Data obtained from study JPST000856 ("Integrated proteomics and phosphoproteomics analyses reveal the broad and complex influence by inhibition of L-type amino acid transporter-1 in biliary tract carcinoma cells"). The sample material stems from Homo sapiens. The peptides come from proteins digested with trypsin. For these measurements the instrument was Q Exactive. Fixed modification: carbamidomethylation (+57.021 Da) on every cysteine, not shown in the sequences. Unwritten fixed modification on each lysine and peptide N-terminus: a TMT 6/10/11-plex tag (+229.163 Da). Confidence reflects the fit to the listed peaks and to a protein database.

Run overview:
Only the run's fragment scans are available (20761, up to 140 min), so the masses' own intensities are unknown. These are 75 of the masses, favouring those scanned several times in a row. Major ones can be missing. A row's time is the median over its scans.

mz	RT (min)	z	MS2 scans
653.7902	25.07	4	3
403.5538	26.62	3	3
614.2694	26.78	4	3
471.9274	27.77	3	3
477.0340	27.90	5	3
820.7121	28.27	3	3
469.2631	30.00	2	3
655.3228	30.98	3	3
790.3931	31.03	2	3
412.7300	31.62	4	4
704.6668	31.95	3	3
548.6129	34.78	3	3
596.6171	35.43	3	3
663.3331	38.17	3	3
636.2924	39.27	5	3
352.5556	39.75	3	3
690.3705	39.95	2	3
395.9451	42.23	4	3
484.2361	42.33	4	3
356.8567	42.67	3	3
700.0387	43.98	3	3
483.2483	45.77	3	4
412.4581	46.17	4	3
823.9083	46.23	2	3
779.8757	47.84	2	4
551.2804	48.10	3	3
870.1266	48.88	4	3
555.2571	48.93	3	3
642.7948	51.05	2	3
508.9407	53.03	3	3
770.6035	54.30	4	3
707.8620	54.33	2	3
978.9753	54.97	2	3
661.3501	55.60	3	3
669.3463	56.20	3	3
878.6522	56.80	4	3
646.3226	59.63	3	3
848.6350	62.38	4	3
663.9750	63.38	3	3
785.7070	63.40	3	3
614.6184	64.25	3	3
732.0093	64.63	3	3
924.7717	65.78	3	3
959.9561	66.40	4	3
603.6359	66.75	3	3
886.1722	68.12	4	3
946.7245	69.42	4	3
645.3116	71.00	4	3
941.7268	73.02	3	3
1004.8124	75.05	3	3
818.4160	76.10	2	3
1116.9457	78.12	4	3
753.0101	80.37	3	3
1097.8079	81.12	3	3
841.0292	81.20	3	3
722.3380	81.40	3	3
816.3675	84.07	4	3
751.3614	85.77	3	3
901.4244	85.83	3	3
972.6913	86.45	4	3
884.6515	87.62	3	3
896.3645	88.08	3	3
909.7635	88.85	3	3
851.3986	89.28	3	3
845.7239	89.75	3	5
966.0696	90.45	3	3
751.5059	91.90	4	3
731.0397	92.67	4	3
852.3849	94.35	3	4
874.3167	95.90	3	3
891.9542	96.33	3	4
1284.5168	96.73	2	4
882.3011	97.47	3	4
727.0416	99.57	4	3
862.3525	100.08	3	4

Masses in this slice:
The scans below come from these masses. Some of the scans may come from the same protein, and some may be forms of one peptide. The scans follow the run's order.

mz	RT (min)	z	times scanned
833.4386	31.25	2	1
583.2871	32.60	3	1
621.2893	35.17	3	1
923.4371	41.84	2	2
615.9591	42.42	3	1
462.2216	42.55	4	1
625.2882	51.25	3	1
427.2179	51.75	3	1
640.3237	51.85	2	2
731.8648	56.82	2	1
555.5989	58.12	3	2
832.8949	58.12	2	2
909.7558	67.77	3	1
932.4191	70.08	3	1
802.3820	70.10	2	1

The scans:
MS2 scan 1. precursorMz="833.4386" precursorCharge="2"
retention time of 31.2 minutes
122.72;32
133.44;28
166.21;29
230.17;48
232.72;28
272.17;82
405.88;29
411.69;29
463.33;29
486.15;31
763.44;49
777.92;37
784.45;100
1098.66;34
Assignments:
272.17: y2 +PR
1098.66: b5
784.45: p-H3PO4++
230.17: tag ion
Possible sequences:
1) RKPEEES[+79.9663]PR (90%)

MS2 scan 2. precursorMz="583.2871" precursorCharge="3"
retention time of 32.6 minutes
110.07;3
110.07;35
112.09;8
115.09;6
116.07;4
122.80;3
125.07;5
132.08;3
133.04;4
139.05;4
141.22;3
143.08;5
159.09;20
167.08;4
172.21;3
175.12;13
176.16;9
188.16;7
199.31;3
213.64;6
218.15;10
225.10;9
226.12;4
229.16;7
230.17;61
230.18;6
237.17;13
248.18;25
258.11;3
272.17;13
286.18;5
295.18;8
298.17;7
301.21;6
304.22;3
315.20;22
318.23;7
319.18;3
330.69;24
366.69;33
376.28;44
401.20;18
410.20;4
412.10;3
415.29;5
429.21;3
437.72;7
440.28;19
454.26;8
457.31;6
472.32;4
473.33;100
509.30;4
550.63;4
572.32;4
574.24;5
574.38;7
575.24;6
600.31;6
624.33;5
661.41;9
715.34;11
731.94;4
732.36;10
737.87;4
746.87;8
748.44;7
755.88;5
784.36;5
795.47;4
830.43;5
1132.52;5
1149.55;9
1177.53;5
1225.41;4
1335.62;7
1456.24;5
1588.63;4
Assignments:
376.28: y1 +K
473.33: y2 +P
237.17: y2++
574.38: y3 +T
661.41: y4 +S
748.44: y5 +S
301.21: b1 +A
457.31: b2 +R
229.16: b2++
732.36: b4 +CD
366.69: b4++
440.28: b2-NH3
600.31: b3-NH3
715.34: b4-NH3
401.20: b5-H3PO4++
550.63: p-H3PO4+++
112.09: imm. R-NH3
133.04: imm. C(cam)
230.17: tag ion
Possible sequences:
1) ARCDS[+79.9663]TSSTPK (80%)
2) ARCDST[+79.9663]SSTPK (20%)

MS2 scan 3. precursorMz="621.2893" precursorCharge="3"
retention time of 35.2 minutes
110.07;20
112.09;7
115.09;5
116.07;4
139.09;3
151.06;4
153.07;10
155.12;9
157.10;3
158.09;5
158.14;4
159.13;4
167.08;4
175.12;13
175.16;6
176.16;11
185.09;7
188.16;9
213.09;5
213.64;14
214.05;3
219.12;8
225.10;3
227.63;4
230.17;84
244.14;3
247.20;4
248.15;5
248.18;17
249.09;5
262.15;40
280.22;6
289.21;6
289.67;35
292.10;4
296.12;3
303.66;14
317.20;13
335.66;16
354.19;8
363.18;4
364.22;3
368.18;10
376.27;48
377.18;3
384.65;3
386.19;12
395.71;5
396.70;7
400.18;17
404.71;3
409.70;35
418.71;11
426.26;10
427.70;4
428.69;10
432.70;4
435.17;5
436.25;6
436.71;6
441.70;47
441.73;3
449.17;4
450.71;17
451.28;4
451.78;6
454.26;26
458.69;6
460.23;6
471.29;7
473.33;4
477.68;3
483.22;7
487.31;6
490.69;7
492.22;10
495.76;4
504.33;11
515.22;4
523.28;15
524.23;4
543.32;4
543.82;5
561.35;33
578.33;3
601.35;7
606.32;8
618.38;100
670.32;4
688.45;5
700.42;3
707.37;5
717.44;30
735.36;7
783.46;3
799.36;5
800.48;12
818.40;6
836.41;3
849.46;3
Assignments:
376.27: y1 +K
504.33: y2 +Q
561.35: y3 +G
618.38: y4 +G
717.44: y5 +V
317.20: b1 +S
454.26: b2 +H
227.63: b2++
384.65: b4++ +S[+79.9663]M[+15.9949]
449.17: b5++ +E
487.31: y2-NH3
601.35: y4-NH3
700.42: y5-NH3
800.48: y6-CH4SO
436.25: b2-H2O
523.28: b3-H3PO4
670.32: b4-H3PO4
335.66: b4-H3PO4++
799.36: b5-H3PO4
400.18: b5-H3PO4++
450.71: b6-H3PO4++
490.69: b6-H2O++
524.23: b7-H3PO4++
289.21: a1
426.26: a2
110.07: imm. H
230.17: tag ion
Possible sequences:
1) SHS[+79.9663]M[+15.9949]ETM[+15.9949]VGGQK (99%)

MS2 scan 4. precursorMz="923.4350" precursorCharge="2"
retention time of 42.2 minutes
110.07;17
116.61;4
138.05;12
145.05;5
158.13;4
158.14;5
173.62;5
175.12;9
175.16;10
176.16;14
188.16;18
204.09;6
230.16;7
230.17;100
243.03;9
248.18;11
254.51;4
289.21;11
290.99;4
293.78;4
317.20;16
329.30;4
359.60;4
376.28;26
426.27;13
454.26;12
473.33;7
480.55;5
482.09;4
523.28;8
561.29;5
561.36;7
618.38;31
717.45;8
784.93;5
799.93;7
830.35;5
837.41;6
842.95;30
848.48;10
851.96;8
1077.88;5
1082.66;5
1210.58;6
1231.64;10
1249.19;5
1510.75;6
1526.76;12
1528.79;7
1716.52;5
Against scan 3, this peptide measures about 15.99 Da lighter. Recurring here: scan 3's b1, b2, y1, y3, y4 and y5.
Assignments:
376.28: y1 +K
561.36: y3 +GQ
618.38: y4 +G
717.45: y5 +V
848.48: y6 +M
317.20: b1 +S
454.26: b2 +H
523.28: b3-H3PO4
289.21: a1
426.27: a2
110.07: imm. H
230.17: tag ion
Possible sequences:
1) SHS[+79.9663]M[+15.9949]ETMVGGQK (80%)
2) SHSM[+15.9949]ET[+79.9663]MVGGQK (15%)

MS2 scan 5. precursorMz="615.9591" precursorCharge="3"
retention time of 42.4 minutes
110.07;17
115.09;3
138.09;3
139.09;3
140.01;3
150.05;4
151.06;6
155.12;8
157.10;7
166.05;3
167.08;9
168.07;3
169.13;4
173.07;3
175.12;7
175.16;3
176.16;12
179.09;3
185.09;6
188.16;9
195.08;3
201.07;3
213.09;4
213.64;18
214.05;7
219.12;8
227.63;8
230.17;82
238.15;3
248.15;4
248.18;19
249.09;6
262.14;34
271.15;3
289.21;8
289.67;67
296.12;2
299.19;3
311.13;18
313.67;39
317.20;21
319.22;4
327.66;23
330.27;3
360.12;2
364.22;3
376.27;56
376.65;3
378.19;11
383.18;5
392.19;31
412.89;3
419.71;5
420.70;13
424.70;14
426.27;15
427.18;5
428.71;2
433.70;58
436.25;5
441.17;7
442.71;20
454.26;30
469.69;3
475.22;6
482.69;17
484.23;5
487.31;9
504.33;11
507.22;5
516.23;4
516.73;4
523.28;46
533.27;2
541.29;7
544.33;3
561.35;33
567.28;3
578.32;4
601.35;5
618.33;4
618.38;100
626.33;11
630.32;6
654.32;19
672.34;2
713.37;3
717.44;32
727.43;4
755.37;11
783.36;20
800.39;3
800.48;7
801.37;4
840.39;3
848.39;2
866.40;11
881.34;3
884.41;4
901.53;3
Compared with scan 3, this peptide measures about 15.99 Da lighter. Recurring here: that scan's b1, b2, b2++, y1, y2, y3, y4 and y5. Moved by the same mass, divided by the ion's charge: that scan's b4++ to 376.65, b5++ to 441.17.
Assignments:
376.27: y1 +K
504.33: y2 +Q
561.35: y3 +G
618.38: y4 +G
717.44: y5 +V
317.20: b1 +S
454.26: b2 +H
227.63: b2++
311.13: b3++ +S[+79.9663]
376.65: b4++ +M
881.34: b5 +E
441.17: b5++
487.31: y2-NH3
544.33: y3-NH3
601.35: y4-NH3
800.48: y6-CH4SO
901.53: y7-CH4SO
436.25: b2-H2O
523.28: b3-H3PO4
262.14: b3-H3PO4++
654.32: b4-H3PO4
327.66: b4-H3PO4++
783.36: b5-H3PO4
392.19: b5-H3PO4++
884.41: b6-H3PO4
442.71: b6-H3PO4++
482.69: b6-H2O++
516.23: b7-H3PO4++
289.21: a1
426.27: a2
157.10: internal VG
249.09: internal TM[+15.9949]
110.07: imm. H
230.17: tag ion
516.73: b7-H3PO4++ iso1
Possible sequences:
1) SHS[+79.9663]METM[+15.9949]VGGQK (99%)

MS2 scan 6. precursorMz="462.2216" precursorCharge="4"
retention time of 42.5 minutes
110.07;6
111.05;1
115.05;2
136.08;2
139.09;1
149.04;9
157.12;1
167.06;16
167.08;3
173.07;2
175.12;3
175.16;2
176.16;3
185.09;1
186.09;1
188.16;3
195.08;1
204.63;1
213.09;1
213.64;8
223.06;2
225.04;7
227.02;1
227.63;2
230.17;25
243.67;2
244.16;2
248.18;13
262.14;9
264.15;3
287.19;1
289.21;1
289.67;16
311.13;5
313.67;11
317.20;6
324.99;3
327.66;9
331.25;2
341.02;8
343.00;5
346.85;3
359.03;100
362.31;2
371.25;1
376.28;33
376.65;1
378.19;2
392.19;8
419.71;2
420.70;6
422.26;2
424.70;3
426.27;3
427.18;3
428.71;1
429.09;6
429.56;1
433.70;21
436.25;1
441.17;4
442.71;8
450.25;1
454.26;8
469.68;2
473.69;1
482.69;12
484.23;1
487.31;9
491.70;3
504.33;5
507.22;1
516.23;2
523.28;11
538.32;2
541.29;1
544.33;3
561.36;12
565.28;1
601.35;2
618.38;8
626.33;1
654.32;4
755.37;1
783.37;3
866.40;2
The same neutral mass as scan 5, at another charge and at about the same time. Recurring here: that scan's b2++, b3++, b4++, b5++, y1, y2, y3 and y4.
Assignments:
376.28: y1 +K
504.33: y2 +Q
561.36: y3 +G
618.38: y4 +G
317.20: b1 +S
454.26: b2 +H
227.63: b2++
311.13: b3++ +S[+79.9663]
376.65: b4++ +M
441.17: b5++ +E
491.70: b6++ +T
487.31: y2-NH3
244.16: y2-NH3++
544.33: y3-NH3
601.35: y4-NH3
436.25: b2-H2O
523.28: b3-H3PO4
262.14: b3-H3PO4++
654.32: b4-H3PO4
327.66: b4-H3PO4++
783.37: b5-H3PO4
392.19: b5-H3PO4++
442.71: b6-H3PO4++
482.69: b6-H2O++
516.23: b7-H3PO4++
289.21: a1
426.27: a2
110.07: imm. H
230.17: tag ion
Possible sequences:
1) SHS[+79.9663]METM[+15.9949]VGGQK (99%)

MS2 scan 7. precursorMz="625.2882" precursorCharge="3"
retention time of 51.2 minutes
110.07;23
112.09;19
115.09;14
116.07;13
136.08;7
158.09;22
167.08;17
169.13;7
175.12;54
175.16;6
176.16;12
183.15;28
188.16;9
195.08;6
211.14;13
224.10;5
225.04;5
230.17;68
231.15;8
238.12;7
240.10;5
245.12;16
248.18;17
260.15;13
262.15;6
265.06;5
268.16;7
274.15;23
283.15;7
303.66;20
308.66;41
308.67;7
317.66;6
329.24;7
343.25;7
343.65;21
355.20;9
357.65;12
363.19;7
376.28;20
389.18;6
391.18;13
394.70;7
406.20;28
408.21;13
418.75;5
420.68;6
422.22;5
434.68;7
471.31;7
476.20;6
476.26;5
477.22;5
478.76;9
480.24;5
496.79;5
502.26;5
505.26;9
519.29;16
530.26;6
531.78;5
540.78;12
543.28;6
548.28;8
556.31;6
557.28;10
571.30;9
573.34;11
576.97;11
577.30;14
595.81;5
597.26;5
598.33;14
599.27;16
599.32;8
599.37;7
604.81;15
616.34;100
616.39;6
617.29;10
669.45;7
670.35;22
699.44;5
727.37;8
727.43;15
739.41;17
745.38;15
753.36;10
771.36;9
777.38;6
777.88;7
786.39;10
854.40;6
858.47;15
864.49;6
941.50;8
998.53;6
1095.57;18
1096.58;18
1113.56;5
Assignments: nothing assigned
Possible sequences: no reliable match

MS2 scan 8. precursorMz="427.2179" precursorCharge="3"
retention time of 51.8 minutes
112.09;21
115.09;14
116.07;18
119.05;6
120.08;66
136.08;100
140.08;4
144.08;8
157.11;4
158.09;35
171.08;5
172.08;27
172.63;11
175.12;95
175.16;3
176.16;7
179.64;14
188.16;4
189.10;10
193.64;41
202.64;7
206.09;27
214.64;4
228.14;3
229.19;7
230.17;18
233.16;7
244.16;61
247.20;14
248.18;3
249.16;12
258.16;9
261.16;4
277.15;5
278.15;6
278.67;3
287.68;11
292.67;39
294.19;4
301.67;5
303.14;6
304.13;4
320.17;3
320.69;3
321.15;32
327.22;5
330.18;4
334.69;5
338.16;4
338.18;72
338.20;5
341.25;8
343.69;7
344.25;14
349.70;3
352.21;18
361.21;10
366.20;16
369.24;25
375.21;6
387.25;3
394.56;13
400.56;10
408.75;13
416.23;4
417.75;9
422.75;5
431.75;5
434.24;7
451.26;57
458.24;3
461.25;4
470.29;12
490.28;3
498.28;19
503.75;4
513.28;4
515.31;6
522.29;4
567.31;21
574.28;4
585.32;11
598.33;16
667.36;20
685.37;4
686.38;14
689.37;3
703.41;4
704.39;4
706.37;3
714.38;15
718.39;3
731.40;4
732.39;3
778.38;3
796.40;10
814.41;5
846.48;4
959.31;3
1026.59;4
Assignments:
175.12: y1 +R
338.18: y2 +Y
451.26: y3 +L
598.33: y4 +F
193.64: b1++ +R
515.31: b2 +E
258.16: b2++
157.11: y1-H2O
158.09: y1-NH3
320.17: y2-H2O
321.15: y2-NH3
434.24: y3-NH3
667.36: y5-H3PO4
796.40: y6-H3PO4
498.28: b2-NH3
292.67: b3-H3PO4++
731.40: b4-H3PO4
366.20: b4-H3PO4++
422.75: b5-H3PO4++
394.56: p-H3PO4+++
233.16: internal FL-CO
249.16: internal LY-CO
261.16: internal FL
277.15: internal LY
112.09: imm. R-NH3
120.08: imm. F
136.08: imm. Y
230.17: tag ion
Possible sequences:
1) RES[+79.9663]FLYR (99%)

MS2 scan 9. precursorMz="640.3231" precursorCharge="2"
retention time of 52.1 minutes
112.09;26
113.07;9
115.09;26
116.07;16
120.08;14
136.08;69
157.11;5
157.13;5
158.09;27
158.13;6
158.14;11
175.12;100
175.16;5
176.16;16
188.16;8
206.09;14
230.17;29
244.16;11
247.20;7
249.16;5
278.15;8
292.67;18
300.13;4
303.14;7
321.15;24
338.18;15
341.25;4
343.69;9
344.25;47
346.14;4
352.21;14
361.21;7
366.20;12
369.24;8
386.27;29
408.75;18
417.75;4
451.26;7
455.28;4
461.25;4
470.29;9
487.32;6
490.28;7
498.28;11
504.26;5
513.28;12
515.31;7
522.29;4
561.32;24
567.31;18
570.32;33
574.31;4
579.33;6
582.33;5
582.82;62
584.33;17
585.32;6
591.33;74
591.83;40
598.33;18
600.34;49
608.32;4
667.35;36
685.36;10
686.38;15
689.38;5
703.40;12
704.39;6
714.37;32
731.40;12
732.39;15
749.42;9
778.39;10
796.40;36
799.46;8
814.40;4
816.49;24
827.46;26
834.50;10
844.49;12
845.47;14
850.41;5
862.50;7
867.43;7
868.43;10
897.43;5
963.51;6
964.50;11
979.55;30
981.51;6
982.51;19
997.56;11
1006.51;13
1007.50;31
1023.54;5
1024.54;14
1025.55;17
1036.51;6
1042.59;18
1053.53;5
The same neutral mass as scan 8, in a different charge state and at about the same time. Recurring here: scan 8's b2, y1, y2, y3 and y4.
Assignments:
175.12: y1 +R
338.18: y2 +Y
451.26: y3 +L
598.33: y4 +F
386.27: b1 +R
515.31: b2 +E
157.11: y1-H2O
158.09: y1-NH3
321.15: y2-NH3
667.35: y5-H3PO4
796.40: y6-H3PO4
498.28: b2-NH3
584.33: b3-H3PO4
731.40: b4-H3PO4
366.20: b4-H3PO4++
844.49: b5-H3PO4
487.32: a2
591.33: p-H3PO4++
112.09: imm. R-NH3
120.08: imm. F
136.08: imm. Y
230.17: tag ion
Possible sequences:
1) RES[+79.9663]FLYR (99%)

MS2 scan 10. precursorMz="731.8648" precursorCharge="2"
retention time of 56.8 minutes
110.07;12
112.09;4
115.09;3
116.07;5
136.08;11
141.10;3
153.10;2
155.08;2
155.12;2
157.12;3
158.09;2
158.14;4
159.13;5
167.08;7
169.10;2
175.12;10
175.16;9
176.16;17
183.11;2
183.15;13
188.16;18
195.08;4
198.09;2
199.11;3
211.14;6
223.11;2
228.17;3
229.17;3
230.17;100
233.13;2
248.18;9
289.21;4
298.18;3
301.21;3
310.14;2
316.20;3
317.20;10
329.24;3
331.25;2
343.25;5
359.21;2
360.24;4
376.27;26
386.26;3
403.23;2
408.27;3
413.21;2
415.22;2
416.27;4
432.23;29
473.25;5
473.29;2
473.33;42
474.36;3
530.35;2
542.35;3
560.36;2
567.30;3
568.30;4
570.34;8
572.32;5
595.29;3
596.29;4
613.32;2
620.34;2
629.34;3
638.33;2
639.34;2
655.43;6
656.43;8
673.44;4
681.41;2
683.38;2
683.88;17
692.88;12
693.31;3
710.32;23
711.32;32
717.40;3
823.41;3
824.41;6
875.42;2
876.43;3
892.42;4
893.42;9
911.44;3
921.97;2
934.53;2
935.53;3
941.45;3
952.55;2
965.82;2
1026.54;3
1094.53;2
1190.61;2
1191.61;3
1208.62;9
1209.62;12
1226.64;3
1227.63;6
Assignments:
376.27: y1 +K
473.33: y2 +P
317.20: b1 +S
432.23: b2 +D
595.29: b3 +Y
710.32: b4 +D
823.41: b5 +L
542.35: y3-H3PO4
655.43: y4-H3PO4
892.42: b6-H3PO4
289.21: a1
567.30: a3
136.08: imm. Y
230.17: tag ion
Possible sequences:
1) SDYDLS[+79.9663]PK (99%)

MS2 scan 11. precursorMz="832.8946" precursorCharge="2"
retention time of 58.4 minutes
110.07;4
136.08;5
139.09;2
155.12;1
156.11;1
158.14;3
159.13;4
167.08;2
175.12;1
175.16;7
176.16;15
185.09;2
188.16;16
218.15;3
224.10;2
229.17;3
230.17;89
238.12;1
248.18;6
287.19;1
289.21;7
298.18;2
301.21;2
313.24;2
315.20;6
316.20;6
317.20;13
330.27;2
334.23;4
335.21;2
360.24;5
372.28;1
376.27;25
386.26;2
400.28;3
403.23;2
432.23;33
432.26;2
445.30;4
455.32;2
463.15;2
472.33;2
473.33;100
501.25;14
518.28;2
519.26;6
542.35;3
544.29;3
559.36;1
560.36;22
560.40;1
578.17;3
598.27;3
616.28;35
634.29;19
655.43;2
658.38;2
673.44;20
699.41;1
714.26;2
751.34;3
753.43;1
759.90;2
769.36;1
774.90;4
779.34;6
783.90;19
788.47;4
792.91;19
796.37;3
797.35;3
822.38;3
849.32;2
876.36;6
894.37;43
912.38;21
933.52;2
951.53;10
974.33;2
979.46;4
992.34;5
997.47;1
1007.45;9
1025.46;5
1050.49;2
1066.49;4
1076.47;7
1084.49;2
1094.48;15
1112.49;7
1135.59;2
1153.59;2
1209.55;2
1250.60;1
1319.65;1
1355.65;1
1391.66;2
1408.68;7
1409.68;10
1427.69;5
Compared with scan 10, the neutral mass is about 202.06 Da heavier. The peaks in common include scan 10's b1, b2, y1 and y2.
Assignments:
376.27: y1 +K
473.33: y2 +P
560.36: y3 +S
673.44: y4 +L
788.47: y5 +D
951.53: y6 +Y
317.20: b1 +S
432.23: b2 +D
714.26: b4 +S[+79.9663]D
992.34: b6 +YD
455.32: y2-H2O
542.35: y3-H2O
655.43: y4-H2O
933.52: y6-H2O
1135.59: y8-H3PO4
501.25: b3-H3PO4
616.28: b4-H3PO4
779.34: b5-H3PO4
894.37: b6-H3PO4
974.33: b6-H2O
1007.45: b7-H3PO4
1094.48: b8-H3PO4
289.21: a1
783.90: p-H3PO4++
167.08: internal SP-H2O
185.09: internal SP
298.18: internal LSP
136.08: imm. Y
230.17: tag ion
Possible sequences:
1) SDS[+79.9663]DYDLSPK (99%)

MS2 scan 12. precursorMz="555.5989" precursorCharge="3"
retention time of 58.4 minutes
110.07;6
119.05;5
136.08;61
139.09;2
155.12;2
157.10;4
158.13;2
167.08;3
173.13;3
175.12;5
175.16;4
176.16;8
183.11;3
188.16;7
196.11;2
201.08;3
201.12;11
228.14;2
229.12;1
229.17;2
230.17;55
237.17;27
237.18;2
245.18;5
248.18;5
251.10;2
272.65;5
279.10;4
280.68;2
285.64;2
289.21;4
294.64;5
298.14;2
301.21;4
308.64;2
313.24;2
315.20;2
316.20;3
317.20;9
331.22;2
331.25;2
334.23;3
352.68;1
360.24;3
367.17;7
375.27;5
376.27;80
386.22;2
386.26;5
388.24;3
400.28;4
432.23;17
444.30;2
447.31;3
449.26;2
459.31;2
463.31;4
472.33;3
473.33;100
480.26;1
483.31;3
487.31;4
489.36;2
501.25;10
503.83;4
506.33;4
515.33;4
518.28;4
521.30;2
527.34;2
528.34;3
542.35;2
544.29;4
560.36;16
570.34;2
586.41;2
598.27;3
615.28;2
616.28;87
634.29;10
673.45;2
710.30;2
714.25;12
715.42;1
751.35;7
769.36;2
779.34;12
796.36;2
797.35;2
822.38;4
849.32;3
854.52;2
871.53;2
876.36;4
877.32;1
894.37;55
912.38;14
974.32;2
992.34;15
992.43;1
Same neutral mass as scan 11, in a different charge state and at about the same time. Recurring here: scan 11's b1, b2, b4, b6, y1, y2, y3 and y4.
Assignments:
376.27: y1 +K
473.33: y2 +P
237.17: y2++
560.36: y3 +S
280.68: y3++
673.45: y4 +L
317.20: b1 +S
432.23: b2 +D
714.25: b4 +S[+79.9663]D
877.32: b5 +Y
992.34: b6 +D
542.35: y3-H2O
386.22: y5-NH3++
501.25: b3-H3PO4
616.28: b4-H3PO4
779.34: b5-H3PO4
894.37: b6-H3PO4
974.32: b6-H2O
289.21: a1
849.32: a5
173.13: internal LS-CO
183.11: internal LS-H2O
201.12: internal LS
229.12: internal DL
251.10: internal DY-CO
279.10: internal DY
136.08: imm. Y
230.17: tag ion
Possible sequences:
1) SDS[+79.9663]DYDLSPK (99%)

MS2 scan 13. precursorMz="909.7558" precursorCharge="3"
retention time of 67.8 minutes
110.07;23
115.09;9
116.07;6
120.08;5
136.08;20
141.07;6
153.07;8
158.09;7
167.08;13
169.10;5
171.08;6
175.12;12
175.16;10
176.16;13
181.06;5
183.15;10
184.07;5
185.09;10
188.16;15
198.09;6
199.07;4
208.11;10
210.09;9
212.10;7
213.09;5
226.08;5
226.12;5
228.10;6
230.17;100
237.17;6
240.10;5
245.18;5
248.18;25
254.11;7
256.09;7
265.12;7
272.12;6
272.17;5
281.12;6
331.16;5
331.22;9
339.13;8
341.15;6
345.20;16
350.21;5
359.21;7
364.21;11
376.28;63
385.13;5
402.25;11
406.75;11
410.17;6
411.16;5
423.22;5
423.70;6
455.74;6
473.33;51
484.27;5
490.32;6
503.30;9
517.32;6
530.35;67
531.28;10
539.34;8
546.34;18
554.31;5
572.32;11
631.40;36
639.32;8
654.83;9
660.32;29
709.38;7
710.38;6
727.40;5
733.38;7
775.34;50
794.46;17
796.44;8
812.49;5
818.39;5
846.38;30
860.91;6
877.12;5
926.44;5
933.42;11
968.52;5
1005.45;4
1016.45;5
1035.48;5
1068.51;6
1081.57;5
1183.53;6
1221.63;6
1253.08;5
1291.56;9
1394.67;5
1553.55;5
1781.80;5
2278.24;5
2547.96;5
Assignments:
376.28: y1 +K
473.33: y2 +P
237.17: y2++
530.35: y3 +G
631.40: y4 +T
794.46: y5 +Y
1081.57: y8 +GTE
345.20: b1 +D
531.28: b2 +W
660.32: b3 +E
775.34: b4 +N[+0.9840]
846.38: b5 +A
933.42: b6 +S
1221.63: y10-H3PO4
1016.45: b7-H2O
1291.56: b10-H2O
818.39: a5
136.08: imm. Y
230.17: tag ion
Possible sequences:
1) DWEN[+0.9840]ASTTSSVAS[+79.9663]GTEYTGPK (90%)

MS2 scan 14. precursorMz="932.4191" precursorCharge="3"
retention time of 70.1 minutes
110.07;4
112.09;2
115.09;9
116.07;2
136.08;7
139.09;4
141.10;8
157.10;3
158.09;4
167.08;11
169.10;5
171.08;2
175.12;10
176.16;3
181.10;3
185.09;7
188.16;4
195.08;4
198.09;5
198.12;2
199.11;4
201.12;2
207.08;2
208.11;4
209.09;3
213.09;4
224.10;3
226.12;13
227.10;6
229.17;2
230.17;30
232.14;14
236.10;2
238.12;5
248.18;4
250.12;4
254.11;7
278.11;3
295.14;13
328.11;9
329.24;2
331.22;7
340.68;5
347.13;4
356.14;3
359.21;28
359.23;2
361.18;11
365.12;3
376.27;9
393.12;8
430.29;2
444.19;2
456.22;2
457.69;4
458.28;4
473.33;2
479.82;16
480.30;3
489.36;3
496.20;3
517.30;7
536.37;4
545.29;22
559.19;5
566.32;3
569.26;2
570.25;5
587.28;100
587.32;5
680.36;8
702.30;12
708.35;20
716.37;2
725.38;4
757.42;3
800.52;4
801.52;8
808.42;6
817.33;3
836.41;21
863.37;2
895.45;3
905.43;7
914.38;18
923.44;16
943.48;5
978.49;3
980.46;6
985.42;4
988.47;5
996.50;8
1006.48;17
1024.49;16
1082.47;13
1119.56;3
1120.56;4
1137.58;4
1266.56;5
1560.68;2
Assignments:
175.12: y1 +R
232.14: y2 +G
361.18: y3 +E
181.10: y3++
587.28: y5 +PE
702.30: y6 +D
817.33: y7 +D
914.38: y8 +P
457.69: y8++
985.42: y9 +A
1082.47: y10 +P
1266.56: y12 +PS
359.21: b1 +E
545.29: b2 +W
708.35: b3 +Y
836.41: b4 +Q
923.44: b5 +S
1024.49: b6 +T
1137.58: b7 +I
158.09: y1-NH3
569.26: y5-H2O
570.25: y5-NH3
1560.68: y15-H3PO4
905.43: b5-H2O
1006.48: b6-H2O
1119.56: b7-H2O
331.22: a1
517.30: a2
680.36: a3
808.42: a4
895.45: a5
996.50: a6
141.10: internal PA-CO
157.10: internal PS-CO
167.08: internal PS-H2O
169.10: internal PA
185.09: internal PS
198.12: internal PQ-CO
199.11: internal PE-CO
209.09: internal PE-H2O
213.09: internal PD
226.12: internal PQ
227.10: internal PE
328.11: internal PDD
356.14: internal PEE
393.12: internal PQS[+79.9663]
496.20: internal PAPDD
112.09: imm. R-NH3
136.08: imm. Y
230.17: tag ion
1120.56: b7-H2O iso1
Possible sequences:
1) EWYQSTIPQS[+79.9663]PSPAPDDPEEGR (95%)

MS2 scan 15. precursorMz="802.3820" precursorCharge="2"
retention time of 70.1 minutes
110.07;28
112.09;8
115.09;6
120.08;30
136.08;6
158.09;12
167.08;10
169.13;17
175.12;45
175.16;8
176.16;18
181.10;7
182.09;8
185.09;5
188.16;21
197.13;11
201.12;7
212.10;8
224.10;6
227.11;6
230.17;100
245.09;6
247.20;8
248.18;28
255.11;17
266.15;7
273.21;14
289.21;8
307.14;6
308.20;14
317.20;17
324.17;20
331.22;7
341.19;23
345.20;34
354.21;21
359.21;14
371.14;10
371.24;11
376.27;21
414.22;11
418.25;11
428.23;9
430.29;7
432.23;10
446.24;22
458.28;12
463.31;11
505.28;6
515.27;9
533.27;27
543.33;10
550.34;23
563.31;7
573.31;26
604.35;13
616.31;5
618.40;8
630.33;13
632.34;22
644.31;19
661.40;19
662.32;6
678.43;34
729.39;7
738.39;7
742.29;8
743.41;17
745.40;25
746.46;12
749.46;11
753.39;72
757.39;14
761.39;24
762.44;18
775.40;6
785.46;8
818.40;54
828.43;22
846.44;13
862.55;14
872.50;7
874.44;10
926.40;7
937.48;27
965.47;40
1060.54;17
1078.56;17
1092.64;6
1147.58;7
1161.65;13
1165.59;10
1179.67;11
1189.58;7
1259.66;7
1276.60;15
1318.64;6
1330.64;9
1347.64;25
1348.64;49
Assignments:
175.12: y1 +R
317.20: b1 +S
446.24: b2 +E
533.27: b3 +S
632.34: b4 +V
761.39: b5 +E
818.40: b6 +G
965.47: b7 +F
1078.56: b8 +L
1165.59: b9 +S
158.09: y1-NH3
341.19: y3-H3PO4
428.23: y4-H3PO4
745.40: y7-H3PO4
874.44: y8-H3PO4
1189.58: y11-H3PO4
515.27: b3-H2O
1060.54: b8-H2O
1147.58: b9-H2O
289.21: a1
418.25: a2
505.28: a3
604.35: a4
937.48: a7
753.39: p-H3PO4++
112.09: imm. R-NH3
120.08: imm. F
230.17: tag ion
Possible sequences:
1) SESVEGFLSPS[+79.9663]R (95%)

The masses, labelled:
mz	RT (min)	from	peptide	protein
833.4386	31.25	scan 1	RKPEEES[+79.9663]PR	NASP
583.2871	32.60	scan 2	ARCDS[+79.9663]TSSTPK (site uncertain)	RAP1GAP2
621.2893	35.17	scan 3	SHS[+79.9663]M[+15.9949]ETM[+15.9949]VGGQK	RAP1GAP2
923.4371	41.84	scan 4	SHS[+79.9663]M[+15.9949]ETMVGGQK (site uncertain)	RAP1GAP2
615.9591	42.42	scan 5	SHS[+79.9663]METM[+15.9949]VGGQK	RAP1GAP2
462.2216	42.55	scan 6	SHS[+79.9663]METM[+15.9949]VGGQK	RAP1GAP2
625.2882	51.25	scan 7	no label	-
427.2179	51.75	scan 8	RES[+79.9663]FLYR	PDE4D (or a close relative)
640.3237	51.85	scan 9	RES[+79.9663]FLYR	PDE4D (or a close relative)
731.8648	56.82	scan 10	SDYDLS[+79.9663]PK	PDE4D (or a close relative)
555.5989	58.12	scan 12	SDS[+79.9663]DYDLSPK	PDE4D (or a close relative)
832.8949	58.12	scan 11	SDS[+79.9663]DYDLSPK	PDE4D (or a close relative)
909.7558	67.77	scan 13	DWEN[+0.9840]ASTTSSVAS[+79.9663]GTEYTGPK	CAMSAP2
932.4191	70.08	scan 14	EWYQSTIPQS[+79.9663]PSPAPDDPEEGR	PDE4D
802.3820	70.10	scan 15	SESVEGFLSPS[+79.9663]R	CAMSAP2

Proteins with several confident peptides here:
- Scans 2, 3, 4, 5 and 6: 2 peptides of Rap1 GTPase-activating protein 2 (RAP1GAP2, Q684P5). These scans cover residues 505-516 and 582-592 of its 730 residues.
- Scans 8, 9, 10, 11, 12 and 14: 4 peptides of 3',5'-cyclic-AMP phosphodiesterase 4D (PDE4D, Q08499). These scans cover residues 188-204 and 706-727 of its 809 residues. 3 of the peptides could also come from a close relative.
- Scans 13 and 15: 2 peptides of Calmodulin-regulated spectrin-associated protein 2 (CAMSAP2, Q08AD1). These scans cover residues 1311-1322 and 1331-1351 of its 1489 residues.